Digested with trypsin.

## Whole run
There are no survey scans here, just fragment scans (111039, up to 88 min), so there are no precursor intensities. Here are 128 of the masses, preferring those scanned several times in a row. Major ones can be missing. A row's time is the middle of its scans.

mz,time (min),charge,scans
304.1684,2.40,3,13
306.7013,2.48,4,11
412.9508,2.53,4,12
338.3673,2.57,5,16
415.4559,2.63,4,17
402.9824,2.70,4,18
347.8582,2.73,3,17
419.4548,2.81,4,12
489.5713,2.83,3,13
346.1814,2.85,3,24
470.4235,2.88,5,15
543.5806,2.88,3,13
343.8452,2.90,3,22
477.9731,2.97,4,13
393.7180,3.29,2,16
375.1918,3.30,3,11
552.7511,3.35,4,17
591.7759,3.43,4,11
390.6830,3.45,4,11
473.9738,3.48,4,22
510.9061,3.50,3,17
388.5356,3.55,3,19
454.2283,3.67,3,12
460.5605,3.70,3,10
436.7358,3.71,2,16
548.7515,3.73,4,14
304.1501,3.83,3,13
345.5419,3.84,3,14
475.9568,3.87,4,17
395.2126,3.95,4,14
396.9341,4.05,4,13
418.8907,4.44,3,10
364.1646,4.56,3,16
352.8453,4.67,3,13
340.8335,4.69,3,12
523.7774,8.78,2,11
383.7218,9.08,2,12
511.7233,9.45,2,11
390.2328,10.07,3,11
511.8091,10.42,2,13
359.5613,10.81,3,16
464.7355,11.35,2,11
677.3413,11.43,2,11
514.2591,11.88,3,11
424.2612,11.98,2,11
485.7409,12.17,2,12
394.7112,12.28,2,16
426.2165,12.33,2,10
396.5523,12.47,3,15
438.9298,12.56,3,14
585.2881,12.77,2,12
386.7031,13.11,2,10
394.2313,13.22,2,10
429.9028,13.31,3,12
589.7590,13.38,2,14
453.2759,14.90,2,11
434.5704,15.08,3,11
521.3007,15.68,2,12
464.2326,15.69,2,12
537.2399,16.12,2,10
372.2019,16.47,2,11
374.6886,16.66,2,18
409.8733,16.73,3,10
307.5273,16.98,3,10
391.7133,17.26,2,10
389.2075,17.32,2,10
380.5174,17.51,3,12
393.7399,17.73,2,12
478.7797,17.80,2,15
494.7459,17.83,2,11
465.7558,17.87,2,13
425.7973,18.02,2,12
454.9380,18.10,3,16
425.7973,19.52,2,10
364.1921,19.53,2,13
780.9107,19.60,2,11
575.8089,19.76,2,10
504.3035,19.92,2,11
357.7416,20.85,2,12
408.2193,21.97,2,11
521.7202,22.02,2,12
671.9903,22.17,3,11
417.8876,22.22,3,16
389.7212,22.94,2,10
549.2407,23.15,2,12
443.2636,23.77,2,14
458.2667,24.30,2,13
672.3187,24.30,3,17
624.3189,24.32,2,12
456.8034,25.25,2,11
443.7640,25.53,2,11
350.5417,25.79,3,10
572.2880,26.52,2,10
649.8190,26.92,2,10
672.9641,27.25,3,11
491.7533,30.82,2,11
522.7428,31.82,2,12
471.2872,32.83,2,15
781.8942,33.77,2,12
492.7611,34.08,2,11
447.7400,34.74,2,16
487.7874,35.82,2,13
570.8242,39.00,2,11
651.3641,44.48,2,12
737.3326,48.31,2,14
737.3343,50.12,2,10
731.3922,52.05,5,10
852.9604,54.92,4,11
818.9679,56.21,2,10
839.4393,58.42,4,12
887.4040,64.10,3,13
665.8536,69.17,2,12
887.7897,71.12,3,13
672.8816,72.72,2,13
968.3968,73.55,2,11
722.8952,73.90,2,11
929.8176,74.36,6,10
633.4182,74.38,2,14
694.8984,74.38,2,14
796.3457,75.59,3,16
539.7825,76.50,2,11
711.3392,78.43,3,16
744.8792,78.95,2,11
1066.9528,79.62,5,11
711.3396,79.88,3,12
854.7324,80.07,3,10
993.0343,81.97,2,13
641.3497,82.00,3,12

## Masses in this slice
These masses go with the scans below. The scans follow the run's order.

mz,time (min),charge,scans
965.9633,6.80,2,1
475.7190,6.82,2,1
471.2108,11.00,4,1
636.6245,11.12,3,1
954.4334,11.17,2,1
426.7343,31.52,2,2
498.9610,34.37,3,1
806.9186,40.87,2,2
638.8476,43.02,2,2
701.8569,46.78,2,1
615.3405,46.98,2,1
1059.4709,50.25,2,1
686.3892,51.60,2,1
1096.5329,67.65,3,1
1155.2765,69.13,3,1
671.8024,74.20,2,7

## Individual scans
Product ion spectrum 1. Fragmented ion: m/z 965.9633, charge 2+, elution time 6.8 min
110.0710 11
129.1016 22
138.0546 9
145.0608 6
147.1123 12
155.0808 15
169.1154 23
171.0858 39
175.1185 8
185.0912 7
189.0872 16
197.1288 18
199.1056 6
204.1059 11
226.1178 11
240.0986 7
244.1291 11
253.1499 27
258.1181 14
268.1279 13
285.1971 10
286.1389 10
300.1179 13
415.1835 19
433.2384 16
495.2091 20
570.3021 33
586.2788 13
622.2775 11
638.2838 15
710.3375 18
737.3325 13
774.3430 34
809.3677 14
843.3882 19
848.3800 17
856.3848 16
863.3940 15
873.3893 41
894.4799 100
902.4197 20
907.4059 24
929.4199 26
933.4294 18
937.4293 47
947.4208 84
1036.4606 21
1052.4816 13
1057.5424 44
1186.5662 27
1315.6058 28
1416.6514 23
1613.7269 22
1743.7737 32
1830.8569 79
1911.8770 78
Candidates:
1. VPTTDTEEYPVQHGSAAK at M+1 (confidence 99%)
Fragment annotation: immonium H at 110.0710; y(1)-H2O+ at 129.1016; y(1)+ at 147.1123; b(2)+ at 197.1288; internal PTTD at 415.1835; y(5)+ at 433.2384; y(6)+ at 570.3021; b(16)-NH3++ at 848.3800; b(8)+ at 873.3893; y(9)+ at 894.4799; y(17)-NH3++ at 907.4059; b(9)+ at 1036.4606; y(10)+ at 1057.5424; y(11)+ at 1186.5662; y(12)+ at 1315.6058; y(13)+ at 1416.6514; y(17)+ at 1830.8569

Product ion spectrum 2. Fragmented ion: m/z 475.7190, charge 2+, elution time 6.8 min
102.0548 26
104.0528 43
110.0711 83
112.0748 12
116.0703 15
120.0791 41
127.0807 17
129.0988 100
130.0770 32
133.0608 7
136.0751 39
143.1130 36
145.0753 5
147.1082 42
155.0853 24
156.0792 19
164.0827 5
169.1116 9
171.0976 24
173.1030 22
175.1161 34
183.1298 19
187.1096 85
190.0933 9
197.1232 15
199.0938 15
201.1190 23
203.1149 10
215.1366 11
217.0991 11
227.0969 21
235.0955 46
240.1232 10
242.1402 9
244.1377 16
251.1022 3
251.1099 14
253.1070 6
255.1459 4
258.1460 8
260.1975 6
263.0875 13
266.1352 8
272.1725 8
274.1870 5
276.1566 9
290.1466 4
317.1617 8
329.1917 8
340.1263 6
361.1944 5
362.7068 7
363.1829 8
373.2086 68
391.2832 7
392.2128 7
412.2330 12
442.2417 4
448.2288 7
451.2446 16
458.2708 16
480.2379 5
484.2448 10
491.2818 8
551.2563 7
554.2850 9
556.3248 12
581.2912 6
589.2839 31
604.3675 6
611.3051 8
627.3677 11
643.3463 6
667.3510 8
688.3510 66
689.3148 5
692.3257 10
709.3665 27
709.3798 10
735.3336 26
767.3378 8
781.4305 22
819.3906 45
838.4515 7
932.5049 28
Candidates:
1. MMVSEPEK (confidence 99%)
Fragment annotation: immonium E at 102.0548; immonium M at 104.0528; a(2)+ at 235.0955; y(2)-H2O+ at 258.1460; b(2)+ at 263.0875; y(2)+ at 276.1566; y(3)+ at 373.2086; y(4)-H2O+ at 484.2448; y(5)+ at 589.2839; y(6)+ at 688.3510; y(7)+ at 819.3906

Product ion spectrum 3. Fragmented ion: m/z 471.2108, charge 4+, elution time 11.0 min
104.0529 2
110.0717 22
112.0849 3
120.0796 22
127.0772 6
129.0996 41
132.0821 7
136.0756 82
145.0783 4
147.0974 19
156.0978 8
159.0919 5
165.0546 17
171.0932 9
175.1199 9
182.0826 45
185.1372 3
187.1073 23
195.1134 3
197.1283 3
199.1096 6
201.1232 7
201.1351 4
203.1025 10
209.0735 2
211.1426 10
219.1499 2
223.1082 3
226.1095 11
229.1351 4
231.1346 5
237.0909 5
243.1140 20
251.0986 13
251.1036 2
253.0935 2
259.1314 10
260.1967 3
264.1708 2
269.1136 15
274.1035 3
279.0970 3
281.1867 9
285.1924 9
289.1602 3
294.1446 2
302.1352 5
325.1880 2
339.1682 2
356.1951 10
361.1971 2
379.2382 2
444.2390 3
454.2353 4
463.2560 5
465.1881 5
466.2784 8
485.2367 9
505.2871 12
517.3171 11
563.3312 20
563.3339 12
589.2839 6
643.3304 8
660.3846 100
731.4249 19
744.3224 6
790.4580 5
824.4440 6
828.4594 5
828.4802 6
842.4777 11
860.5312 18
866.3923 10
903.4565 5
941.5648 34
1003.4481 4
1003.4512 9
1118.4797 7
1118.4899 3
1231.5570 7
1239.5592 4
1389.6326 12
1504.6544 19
Candidates:
1. YDVDGTIDHNYHYNR (confidence 99%)
Fragment annotation: immonium H at 110.0717; immonium Y at 136.0756; y(1)+ at 175.1199; a(2)+ at 251.1036; internal DGT at 274.1035; b(2)+ at 279.0970; y(2)+ at 289.1602; y(4)+ at 589.2839; y(12)-NH3++ at 744.3224; y(6)+ at 866.3923; y(7)+ at 1003.4481; y(8)+ at 1118.4797; y(9)+ at 1231.5570; y(11)+ at 1389.6326; y(12)+ at 1504.6544

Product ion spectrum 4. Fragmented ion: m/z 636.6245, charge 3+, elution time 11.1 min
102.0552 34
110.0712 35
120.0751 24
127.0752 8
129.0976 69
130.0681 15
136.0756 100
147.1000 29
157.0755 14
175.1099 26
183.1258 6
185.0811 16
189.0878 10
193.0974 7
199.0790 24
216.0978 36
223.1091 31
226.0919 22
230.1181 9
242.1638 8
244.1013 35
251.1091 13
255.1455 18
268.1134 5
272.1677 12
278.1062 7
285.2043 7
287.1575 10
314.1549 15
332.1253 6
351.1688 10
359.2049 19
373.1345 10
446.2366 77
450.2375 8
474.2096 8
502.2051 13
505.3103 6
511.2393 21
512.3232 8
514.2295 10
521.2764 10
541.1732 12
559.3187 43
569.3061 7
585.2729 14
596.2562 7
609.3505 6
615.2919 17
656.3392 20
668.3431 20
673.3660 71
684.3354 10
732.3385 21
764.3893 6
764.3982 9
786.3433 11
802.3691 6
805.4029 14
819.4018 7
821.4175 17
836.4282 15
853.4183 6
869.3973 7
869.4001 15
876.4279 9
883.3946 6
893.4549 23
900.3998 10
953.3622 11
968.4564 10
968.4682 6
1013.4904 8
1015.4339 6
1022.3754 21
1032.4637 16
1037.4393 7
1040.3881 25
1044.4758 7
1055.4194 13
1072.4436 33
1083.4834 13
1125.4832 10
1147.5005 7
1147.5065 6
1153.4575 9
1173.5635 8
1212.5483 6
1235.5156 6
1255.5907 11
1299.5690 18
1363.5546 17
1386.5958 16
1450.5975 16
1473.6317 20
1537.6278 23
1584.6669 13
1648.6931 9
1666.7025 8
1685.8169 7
Candidates:
1. SYNHLGNNDGYNLSSPR (confidence 99%)
Fragment annotation: immonium H at 110.0712; immonium Y at 136.0756; a(2)+ at 223.1091; y(2)-NH3+ at 255.1455; y(2)+ at 272.1677; y(3)+ at 359.2049; y(4)+ at 446.2366; a(4)+ at 474.2096; b(4)+ at 502.2051; y(5)+ at 559.3187; b(5)+ at 615.2919; y(6)-NH3+ at 656.3392; y(6)+ at 673.3660; b(7)+ at 786.3433; y(7)-NH3+ at 819.4018; y(7)+ at 836.4282; y(8)-NH3+ at 876.4279; y(8)+ at 893.4549; b(8)+ at 900.3998; b(9)+ at 1015.4339; b(10)-NH3+ at 1055.4194; b(10)+ at 1072.4436; b(11)+ at 1235.5156

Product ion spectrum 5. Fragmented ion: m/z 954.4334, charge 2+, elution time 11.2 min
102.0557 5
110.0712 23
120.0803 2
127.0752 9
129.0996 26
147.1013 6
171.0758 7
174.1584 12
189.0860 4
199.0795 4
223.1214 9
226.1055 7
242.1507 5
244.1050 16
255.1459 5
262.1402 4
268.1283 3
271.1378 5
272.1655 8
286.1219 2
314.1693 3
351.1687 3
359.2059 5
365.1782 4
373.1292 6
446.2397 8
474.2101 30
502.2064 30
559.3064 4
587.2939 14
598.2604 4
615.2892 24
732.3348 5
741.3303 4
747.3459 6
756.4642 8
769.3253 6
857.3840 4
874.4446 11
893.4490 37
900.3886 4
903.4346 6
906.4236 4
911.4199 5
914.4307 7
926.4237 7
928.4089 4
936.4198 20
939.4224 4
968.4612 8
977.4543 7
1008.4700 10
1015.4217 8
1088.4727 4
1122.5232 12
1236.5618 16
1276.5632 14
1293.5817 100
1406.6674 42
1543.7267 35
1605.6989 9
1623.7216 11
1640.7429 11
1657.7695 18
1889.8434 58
The same neutral mass as scan 4, at another charge and at about the same time. Recurring here: that scan's b(4)+, b(5)+, b(8)+, b(9)+, y(3)+, y(4)+ and y(8)+.
Candidates:
1. SYNHLGNNDGYNLSSPR (confidence 99%)
Fragment annotation: immonium H at 110.0712; y(2)-NH3+ at 255.1459; y(3)+ at 359.2059; y(4)+ at 446.2397; a(4)+ at 474.2101; b(4)+ at 502.2064; a(5)+ at 587.2939; b(5)-NH3+ at 598.2604; b(5)+ at 615.2892; b(7)-NH3+ at 769.3253; y(8)+ at 893.4490; b(8)+ at 900.3886; y(9)+ at 1008.4700; b(9)+ at 1015.4217; y(10)+ at 1122.5232; y(11)+ at 1236.5618; y(12)-NH3+ at 1276.5632; y(12)+ at 1293.5817; y(13)+ at 1406.6674; y(14)+ at 1543.7267; y(15)-NH3+ at 1640.7429; y(15)+ at 1657.7695

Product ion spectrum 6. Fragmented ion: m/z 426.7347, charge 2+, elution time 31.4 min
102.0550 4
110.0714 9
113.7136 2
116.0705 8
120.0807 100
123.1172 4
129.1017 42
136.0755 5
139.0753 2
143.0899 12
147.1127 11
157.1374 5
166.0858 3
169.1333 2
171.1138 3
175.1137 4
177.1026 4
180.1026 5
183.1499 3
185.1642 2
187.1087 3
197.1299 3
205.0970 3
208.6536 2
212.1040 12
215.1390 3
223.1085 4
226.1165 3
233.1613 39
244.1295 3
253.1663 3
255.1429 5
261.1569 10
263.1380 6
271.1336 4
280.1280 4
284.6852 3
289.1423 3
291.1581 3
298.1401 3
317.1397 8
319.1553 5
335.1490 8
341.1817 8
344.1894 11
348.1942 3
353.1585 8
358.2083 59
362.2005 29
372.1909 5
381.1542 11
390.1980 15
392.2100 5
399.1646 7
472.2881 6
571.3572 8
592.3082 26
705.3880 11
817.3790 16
Candidates:
1. FLSFPNK (confidence 95%)
Fragment annotation: immonium F at 120.0807; y(1)-H2O+ at 129.1017; y(1)+ at 147.1127; internal PN at 212.1040; a(2)+ at 233.1613; y(2)-NH3+ at 244.1295; b(2)+ at 261.1569; y(3)-NH3+ at 341.1817; y(6)-H2O++ at 344.1894; b(3)+ at 348.1942; y(3)+ at 358.2083; b(5)+ at 592.3082; y(6)+ at 705.3880

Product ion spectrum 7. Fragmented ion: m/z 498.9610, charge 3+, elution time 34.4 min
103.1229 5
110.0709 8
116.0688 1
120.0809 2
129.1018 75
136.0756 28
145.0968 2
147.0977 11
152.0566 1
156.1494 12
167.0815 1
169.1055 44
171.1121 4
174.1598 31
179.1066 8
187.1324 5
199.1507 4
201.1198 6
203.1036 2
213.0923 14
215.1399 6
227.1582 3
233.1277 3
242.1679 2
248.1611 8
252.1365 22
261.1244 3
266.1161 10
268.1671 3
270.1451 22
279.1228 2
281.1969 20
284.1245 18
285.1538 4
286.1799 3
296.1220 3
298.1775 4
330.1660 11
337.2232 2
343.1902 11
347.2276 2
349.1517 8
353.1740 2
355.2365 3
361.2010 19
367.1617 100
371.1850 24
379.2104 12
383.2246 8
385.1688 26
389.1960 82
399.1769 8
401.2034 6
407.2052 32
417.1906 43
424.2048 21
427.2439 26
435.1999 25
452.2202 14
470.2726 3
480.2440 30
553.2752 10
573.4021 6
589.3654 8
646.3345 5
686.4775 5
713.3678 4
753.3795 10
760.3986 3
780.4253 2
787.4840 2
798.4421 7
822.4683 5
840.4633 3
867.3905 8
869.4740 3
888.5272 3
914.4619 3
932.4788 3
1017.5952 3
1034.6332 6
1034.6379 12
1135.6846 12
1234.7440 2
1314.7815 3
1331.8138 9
Candidates:
1. YPVTPNHLILVTK (confidence 90%)
Fragment annotation: immonium H at 110.0709; y(2)-NH3++ at 116.0688; y(1)-H2O+ at 129.1018; immonium Y at 136.0756; a(2)+ at 233.1277; y(2)+ at 248.1611; b(2)+ at 261.1244; y(3)+ at 347.2276; y(5)+ at 573.4021; y(6)+ at 686.4775; y(9)-NH3+ at 1017.5952; y(9)+ at 1034.6379; y(10)+ at 1135.6846; y(11)+ at 1234.7440; y(12)-NH3+ at 1314.7815; y(12)+ at 1331.8138

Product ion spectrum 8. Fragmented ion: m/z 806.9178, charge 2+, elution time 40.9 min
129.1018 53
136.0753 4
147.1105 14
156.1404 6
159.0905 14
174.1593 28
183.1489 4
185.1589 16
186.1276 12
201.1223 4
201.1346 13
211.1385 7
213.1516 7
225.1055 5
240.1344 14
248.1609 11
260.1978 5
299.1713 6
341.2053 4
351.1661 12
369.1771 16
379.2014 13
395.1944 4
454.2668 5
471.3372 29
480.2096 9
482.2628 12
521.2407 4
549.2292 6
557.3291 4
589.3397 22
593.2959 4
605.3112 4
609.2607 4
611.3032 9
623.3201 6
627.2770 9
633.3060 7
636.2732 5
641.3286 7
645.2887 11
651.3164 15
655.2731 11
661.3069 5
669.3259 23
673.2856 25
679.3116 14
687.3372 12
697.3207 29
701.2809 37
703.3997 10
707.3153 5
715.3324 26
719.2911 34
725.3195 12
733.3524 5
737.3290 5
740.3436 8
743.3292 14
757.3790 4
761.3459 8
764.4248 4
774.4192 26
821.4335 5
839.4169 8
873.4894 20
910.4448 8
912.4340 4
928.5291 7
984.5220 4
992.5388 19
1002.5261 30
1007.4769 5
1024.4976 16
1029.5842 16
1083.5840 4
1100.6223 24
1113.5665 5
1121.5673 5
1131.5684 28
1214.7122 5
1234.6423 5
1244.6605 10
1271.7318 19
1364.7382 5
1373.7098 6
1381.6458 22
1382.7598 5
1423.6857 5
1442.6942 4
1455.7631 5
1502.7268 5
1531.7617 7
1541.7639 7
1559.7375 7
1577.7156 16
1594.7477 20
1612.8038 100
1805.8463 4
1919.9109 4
Candidates:
1. [Gln->pyro-Glu]-QKELEEVANPIMTK (confidence 99%)
Fragment annotation: y(1)-H2O+ at 129.1018; y(1)+ at 147.1105; b(2)+ at 240.1344; y(2)+ at 248.1609; b(3)-H2O+ at 351.1661; b(3)+ at 369.1771; y(3)+ at 379.2014; a(4)+ at 454.2668; b(4)+ at 482.2628; y(5)+ at 589.3397; b(5)-H2O+ at 593.2959; b(5)+ at 611.3032; b(6)+ at 740.3436; y(7)+ at 774.4192; b(7)+ at 839.4169; y(8)+ at 873.4894; b(8)+ at 910.4448; y(9)-H2O+ at 984.5220; y(9)+ at 1002.5261; b(9)-NH3+ at 1007.4769; b(9)+ at 1024.4976; y(10)-H2O+ at 1113.5665; y(10)+ at 1131.5684; b(11)+ at 1234.6423; y(11)+ at 1244.6605; y(12)+ at 1373.7098

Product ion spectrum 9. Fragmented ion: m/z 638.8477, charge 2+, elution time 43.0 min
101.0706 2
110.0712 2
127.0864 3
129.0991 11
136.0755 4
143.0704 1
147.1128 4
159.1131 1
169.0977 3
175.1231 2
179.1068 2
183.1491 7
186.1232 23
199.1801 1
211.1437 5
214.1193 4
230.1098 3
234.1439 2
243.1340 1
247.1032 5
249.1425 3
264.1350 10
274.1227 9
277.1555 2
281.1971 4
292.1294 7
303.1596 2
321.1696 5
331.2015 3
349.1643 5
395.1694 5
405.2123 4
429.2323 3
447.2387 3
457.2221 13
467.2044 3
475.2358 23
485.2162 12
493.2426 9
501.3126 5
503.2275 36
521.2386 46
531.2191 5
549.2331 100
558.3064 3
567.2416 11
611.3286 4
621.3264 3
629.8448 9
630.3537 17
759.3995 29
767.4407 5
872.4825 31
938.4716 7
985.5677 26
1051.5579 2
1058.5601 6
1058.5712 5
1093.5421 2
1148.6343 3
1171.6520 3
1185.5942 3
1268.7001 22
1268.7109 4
Candidates:
1. QYIIEELNVR (confidence 99%)
Fragment annotation: a(1)+ at 101.0706; immonium Y at 136.0755; a(2)+ at 264.1350; b(2)+ at 292.1294; b(3)+ at 405.2123; y(4)+ at 501.3126; precursor-H2O++ at 629.8448; y(5)+ at 630.3537; y(6)+ at 759.3995; y(7)+ at 872.4825; y(8)+ at 985.5677; y(9)+ at 1148.6343

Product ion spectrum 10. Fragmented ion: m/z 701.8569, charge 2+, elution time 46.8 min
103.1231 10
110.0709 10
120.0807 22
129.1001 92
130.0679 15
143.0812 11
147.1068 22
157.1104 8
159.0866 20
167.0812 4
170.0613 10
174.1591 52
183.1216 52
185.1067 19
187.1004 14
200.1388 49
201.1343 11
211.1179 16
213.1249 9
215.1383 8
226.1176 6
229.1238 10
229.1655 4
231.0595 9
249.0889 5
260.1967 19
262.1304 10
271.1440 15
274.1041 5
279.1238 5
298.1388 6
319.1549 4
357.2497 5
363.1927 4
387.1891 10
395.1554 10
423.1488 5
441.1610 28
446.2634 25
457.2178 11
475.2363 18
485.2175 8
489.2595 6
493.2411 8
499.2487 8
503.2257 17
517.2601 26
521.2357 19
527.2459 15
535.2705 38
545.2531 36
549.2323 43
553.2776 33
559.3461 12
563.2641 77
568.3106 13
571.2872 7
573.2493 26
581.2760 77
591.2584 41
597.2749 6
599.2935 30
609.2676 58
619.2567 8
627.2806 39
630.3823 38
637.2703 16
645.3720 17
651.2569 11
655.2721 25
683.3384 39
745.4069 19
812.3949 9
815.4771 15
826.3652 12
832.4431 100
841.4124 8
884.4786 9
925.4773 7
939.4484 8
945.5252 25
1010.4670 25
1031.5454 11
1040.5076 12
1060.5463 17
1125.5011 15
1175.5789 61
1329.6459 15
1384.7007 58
Candidates:
1. QVDDISDALGELK (confidence 99%)
Fragment annotation: a(2)+ at 200.1388; y(2)+ at 260.1967; internal SDA at 274.1041; internal ISDA at 387.1891; b(4)-NH3+ at 441.1610; y(4)+ at 446.2634; y(5)+ at 559.3461; y(6)+ at 630.3823; y(7)+ at 745.4069; b(8)-H2O+ at 826.3652; y(8)+ at 832.4431; b(9)-H2O+ at 939.4484; y(9)+ at 945.5252; y(10)+ at 1060.5463; b(11)-H2O+ at 1125.5011; y(11)+ at 1175.5789

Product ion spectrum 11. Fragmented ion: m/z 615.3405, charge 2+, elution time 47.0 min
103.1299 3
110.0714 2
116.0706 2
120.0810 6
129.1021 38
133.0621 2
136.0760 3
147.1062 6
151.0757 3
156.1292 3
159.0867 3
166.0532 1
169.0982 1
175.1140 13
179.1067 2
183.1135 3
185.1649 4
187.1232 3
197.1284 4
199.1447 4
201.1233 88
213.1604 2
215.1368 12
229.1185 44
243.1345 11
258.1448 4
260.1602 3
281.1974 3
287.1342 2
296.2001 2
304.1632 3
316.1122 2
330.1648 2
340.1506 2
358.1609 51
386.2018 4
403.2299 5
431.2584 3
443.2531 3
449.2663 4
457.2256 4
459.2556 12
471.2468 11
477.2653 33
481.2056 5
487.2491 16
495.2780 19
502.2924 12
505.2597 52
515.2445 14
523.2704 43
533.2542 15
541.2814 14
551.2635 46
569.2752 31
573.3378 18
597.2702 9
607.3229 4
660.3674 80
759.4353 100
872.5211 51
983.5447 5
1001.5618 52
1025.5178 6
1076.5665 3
Candidates:
1. DIEIVSAVVER (confidence 99%)
Fragment annotation: internal IV-CO at 185.1649; internal VV at 199.1447; a(2)+ at 201.1233; internal IV at 213.1604; internal IE-CO at 215.1368; b(2)+ at 229.1185; internal IE at 243.1345; internal VSA at 258.1448; y(2)-NH3+ at 287.1342; y(2)+ at 304.1632; a(3)+ at 330.1648; b(3)-H2O+ at 340.1506; b(3)+ at 358.1609; y(3)-NH3+ at 386.2018; y(3)+ at 403.2299; a(4)+ at 443.2531; b(4)+ at 471.2468; y(5)+ at 573.3378; y(6)+ at 660.3674; y(7)+ at 759.4353; y(8)+ at 872.5211; y(9)-H2O+ at 983.5447; y(9)+ at 1001.5618

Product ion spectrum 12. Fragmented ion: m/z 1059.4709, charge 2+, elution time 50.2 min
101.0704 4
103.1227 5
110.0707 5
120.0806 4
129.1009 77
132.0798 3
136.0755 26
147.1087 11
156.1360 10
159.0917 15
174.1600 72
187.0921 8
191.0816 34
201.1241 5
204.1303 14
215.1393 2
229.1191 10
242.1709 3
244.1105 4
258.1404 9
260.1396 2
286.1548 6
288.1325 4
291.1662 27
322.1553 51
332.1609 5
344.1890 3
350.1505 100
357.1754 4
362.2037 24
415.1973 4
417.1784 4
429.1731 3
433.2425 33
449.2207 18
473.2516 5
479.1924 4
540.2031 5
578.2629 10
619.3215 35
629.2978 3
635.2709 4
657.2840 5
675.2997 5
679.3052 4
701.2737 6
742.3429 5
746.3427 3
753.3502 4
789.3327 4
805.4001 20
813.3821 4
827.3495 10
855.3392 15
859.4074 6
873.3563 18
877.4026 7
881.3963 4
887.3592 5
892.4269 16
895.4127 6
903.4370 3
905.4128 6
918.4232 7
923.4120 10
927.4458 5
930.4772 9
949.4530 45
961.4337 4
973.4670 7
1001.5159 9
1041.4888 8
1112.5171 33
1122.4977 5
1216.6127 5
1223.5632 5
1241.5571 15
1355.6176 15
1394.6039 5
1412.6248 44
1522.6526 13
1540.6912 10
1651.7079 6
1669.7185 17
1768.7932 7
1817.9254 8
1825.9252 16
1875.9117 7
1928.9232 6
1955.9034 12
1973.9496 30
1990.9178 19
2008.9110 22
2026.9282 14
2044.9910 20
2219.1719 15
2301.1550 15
Candidates:
1. YWVEQGNEYGSWWAASGK (confidence 99%)
Fragment annotation: immonium Q at 101.0704; y(1)-H2O+ at 129.1009; immonium Y at 136.0755; immonium W at 159.0917; internal VE-CO at 201.1241; internal VE at 229.1191; internal WV at 286.1548; y(3)+ at 291.1662; a(2)+ at 322.1553; y(4)-H2O+ at 344.1890; b(2)+ at 350.1505; internal VEQ at 357.1754; y(4)+ at 362.2037; internal WVE at 415.1973; internal EQGN at 429.1731; y(5)+ at 433.2425; b(3)+ at 449.2207; b(4)+ at 578.2629; y(6)+ at 619.3215; y(7)+ at 805.4001; y(8)+ at 892.4269; y(9)+ at 949.4530; y(10)+ at 1112.5171; y(11)-H2O+ at 1223.5632; y(11)+ at 1241.5571; y(12)+ at 1355.6176; y(13)-H2O+ at 1394.6039; y(13)+ at 1412.6248; y(14)+ at 1540.6912; y(15)-H2O+ at 1651.7079; y(15)+ at 1669.7185; y(16)+ at 1768.7932

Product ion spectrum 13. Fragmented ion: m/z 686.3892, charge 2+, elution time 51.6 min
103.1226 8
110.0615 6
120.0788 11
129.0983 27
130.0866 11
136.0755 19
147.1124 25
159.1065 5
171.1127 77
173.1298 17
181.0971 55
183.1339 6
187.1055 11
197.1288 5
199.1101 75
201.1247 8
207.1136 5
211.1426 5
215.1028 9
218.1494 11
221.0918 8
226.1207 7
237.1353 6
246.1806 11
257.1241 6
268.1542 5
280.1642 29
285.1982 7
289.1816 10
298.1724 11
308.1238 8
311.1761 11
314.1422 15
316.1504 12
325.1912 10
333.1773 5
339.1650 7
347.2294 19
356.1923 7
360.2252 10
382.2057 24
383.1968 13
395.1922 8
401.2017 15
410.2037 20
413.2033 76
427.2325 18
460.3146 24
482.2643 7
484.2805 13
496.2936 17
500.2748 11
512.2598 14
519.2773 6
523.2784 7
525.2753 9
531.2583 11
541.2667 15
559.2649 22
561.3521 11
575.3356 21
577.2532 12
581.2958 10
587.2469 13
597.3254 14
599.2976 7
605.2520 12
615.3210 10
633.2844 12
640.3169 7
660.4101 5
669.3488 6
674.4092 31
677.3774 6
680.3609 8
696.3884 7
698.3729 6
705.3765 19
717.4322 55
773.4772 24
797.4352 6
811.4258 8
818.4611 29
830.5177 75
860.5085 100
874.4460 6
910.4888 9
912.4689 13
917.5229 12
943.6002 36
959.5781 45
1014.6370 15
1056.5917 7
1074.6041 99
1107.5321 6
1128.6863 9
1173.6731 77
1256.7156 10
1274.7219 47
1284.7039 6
Candidates:
1. PTVDVSVVDLTVK (confidence 99%)
Fragment annotation: y(1)-NH3+ at 130.0866; y(1)+ at 147.1124; a(2)+ at 171.1127; internal TV-CO at 173.1298; b(2)-H2O+ at 181.0971; b(2)+ at 199.1101; internal TV at 201.1247; internal VD at 215.1028; y(2)+ at 246.1806; b(3)-H2O+ at 280.1642; internal TVD at 316.1504; y(3)+ at 347.2294; b(4)-H2O+ at 395.1922; internal VDVS at 401.2017; b(4)+ at 413.2033; y(4)+ at 460.3146; y(5)+ at 575.3356; b(6)-H2O+ at 581.2958; b(6)+ at 599.2976; y(6)+ at 674.4092; b(7)-H2O+ at 680.3609; b(7)+ at 698.3729; y(7)+ at 773.4772; b(8)+ at 797.4352; y(8)+ at 860.5085; b(9)+ at 912.4689; y(9)+ at 959.5781; y(10)-H2O+ at 1056.5917; y(10)+ at 1074.6041; y(11)+ at 1173.6731; y(12)-H2O+ at 1256.7156; y(12)+ at 1274.7219

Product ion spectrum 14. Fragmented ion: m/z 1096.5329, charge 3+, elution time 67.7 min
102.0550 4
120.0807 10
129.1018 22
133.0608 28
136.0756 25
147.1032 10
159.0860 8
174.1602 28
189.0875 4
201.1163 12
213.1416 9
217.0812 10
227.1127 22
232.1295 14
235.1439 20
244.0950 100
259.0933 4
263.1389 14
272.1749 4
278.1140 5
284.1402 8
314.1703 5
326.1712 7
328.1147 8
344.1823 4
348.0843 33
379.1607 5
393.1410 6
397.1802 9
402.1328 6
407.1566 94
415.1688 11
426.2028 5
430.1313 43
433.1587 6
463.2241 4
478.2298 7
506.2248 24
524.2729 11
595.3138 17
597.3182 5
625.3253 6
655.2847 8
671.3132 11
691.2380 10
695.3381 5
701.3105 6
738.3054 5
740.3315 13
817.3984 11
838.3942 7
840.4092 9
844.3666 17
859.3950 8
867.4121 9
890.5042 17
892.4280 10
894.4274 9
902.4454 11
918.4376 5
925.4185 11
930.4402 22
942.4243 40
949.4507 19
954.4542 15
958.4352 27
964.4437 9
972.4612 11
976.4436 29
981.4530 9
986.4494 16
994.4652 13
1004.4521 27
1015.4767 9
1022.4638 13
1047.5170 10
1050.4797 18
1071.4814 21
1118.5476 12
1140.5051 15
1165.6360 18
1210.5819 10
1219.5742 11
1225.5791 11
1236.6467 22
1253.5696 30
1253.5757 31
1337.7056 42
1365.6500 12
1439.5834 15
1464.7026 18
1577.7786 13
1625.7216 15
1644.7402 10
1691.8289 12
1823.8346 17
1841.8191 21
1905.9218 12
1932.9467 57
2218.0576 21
Candidates: not identified

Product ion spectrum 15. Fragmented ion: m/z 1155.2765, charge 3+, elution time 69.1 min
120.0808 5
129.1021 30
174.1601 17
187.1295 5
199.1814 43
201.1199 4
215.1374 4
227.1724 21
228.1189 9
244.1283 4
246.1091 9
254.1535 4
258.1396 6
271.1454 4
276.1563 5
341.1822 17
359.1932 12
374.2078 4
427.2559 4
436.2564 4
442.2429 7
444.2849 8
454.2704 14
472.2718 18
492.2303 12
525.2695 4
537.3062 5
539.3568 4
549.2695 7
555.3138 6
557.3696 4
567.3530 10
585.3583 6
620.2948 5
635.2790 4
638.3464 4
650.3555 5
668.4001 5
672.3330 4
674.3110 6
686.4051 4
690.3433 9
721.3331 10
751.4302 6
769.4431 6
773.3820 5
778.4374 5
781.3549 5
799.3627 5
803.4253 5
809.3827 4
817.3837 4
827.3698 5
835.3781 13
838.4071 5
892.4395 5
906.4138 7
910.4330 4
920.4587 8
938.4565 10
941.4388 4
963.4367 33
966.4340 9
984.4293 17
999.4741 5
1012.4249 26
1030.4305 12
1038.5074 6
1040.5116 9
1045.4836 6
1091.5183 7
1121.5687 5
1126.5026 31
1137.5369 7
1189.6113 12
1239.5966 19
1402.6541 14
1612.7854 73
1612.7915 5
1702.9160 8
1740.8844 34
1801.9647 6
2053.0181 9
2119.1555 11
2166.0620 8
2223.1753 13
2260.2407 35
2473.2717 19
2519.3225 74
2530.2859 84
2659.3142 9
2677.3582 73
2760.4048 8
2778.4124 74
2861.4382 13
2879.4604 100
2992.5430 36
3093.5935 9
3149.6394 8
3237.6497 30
Candidates:
1. LLSGTLTTFGYSGLNVVKPLYLYGANTQSEEK (confidence 99%)
Fragment annotation: immonium F at 120.0808; y(1)-H2O+ at 129.1021; a(2)+ at 199.1814; internal TL at 215.1374; b(2)+ at 227.1724; internal SGT at 246.1091; y(2)+ at 276.1563; internal LSGT at 359.1932; internal PLY at 374.2078; a(5)+ at 444.2849; b(5)-H2O+ at 454.2704; b(5)+ at 472.2718; y(4)+ at 492.2303; a(6)+ at 557.3696; b(6)-H2O+ at 567.3530; b(6)+ at 585.3583; y(5)+ at 620.2948; internal PLYLY at 650.3555; b(7)-H2O+ at 668.4001; b(7)+ at 686.4051; y(6)+ at 721.3331; b(8)-H2O+ at 769.4431; y(7)-H2O+ at 817.3837; y(7)+ at 835.3781; y(8)+ at 906.4138; y(9)+ at 963.4367; y(10)+ at 1126.5026; y(11)+ at 1239.5966; y(12)+ at 1402.6541; y(14)+ at 1612.7854; y(15)+ at 1740.8844; y(20)+ at 2223.1753; y(22)+ at 2473.2717; y(23)+ at 2530.2859; y(24)-H2O+ at 2659.3142; y(24)+ at 2677.3582; y(25)-H2O+ at 2760.4048; y(25)+ at 2778.4124; y(26)-H2O+ at 2861.4382; y(26)+ at 2879.4604; y(27)+ at 2992.5430; y(28)+ at 3093.5935; y(30)+ at 3237.6497

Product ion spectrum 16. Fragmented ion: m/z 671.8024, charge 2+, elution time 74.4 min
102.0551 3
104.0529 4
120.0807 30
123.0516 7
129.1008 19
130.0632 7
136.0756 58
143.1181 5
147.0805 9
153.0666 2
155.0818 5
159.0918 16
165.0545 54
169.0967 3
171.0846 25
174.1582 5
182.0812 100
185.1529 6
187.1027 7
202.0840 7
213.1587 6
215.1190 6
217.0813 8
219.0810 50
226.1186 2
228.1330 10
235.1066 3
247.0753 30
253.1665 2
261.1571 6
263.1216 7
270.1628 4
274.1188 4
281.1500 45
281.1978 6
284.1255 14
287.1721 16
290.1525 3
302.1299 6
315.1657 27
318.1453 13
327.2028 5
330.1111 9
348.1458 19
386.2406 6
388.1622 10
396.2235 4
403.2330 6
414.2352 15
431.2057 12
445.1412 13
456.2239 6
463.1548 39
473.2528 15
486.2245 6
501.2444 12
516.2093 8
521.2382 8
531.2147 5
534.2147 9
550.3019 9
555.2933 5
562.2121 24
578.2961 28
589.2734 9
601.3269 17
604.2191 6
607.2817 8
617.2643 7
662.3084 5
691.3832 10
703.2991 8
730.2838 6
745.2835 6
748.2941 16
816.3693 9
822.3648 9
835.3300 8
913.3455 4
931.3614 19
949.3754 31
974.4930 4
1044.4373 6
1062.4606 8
Candidates:
1. DMTDVWSGGIVY (confidence 99%)
Fragment annotation: immonium M at 104.0529; immonium Y at 136.0756; immonium W at 159.0918; y(1)+ at 182.0812; internal SGG at 202.0840; internal IV at 213.1587; internal TD at 217.0813; a(2)+ at 219.0810; internal GGI at 228.1330; b(2)+ at 247.0753; internal WS at 274.1188; y(2)+ at 281.1500; internal SGGI at 315.1657; internal GGIV at 327.2028; b(3)-H2O+ at 330.1111; internal WSGG at 388.1622; b(4)-H2O+ at 445.1412; b(4)+ at 463.1548; b(5)+ at 562.2121; b(6)-H2O+ at 730.2838; b(6)+ at 748.2941; b(7)+ at 835.3300; b(9)-H2O+ at 931.3614; b(9)+ at 949.3754; b(10)-H2O+ at 1044.4373; b(10)+ at 1062.4606

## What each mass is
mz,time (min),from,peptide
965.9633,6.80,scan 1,VPTTDTEEYPVQHGSAAK at M+1
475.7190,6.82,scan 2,MMVSEPEK
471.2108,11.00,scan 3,YDVDGTIDHNYHYNR
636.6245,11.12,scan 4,SYNHLGNNDGYNLSSPR
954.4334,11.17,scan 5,SYNHLGNNDGYNLSSPR
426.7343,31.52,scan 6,FLSFPNK
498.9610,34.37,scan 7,YPVTPNHLILVTK
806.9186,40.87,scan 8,[Gln->pyro-Glu]-QKELEEVANPIMTK
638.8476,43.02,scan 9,QYIIEELNVR
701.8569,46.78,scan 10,QVDDISDALGELK
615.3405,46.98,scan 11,DIEIVSAVVER
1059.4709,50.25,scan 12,YWVEQGNEYGSWWAASGK
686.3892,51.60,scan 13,PTVDVSVVDLTVK
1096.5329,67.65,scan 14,unknown
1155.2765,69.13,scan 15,LLSGTLTTFGYSGLNVVKPLYLYGANTQSEEK
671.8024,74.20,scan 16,DMTDVWSGGIVY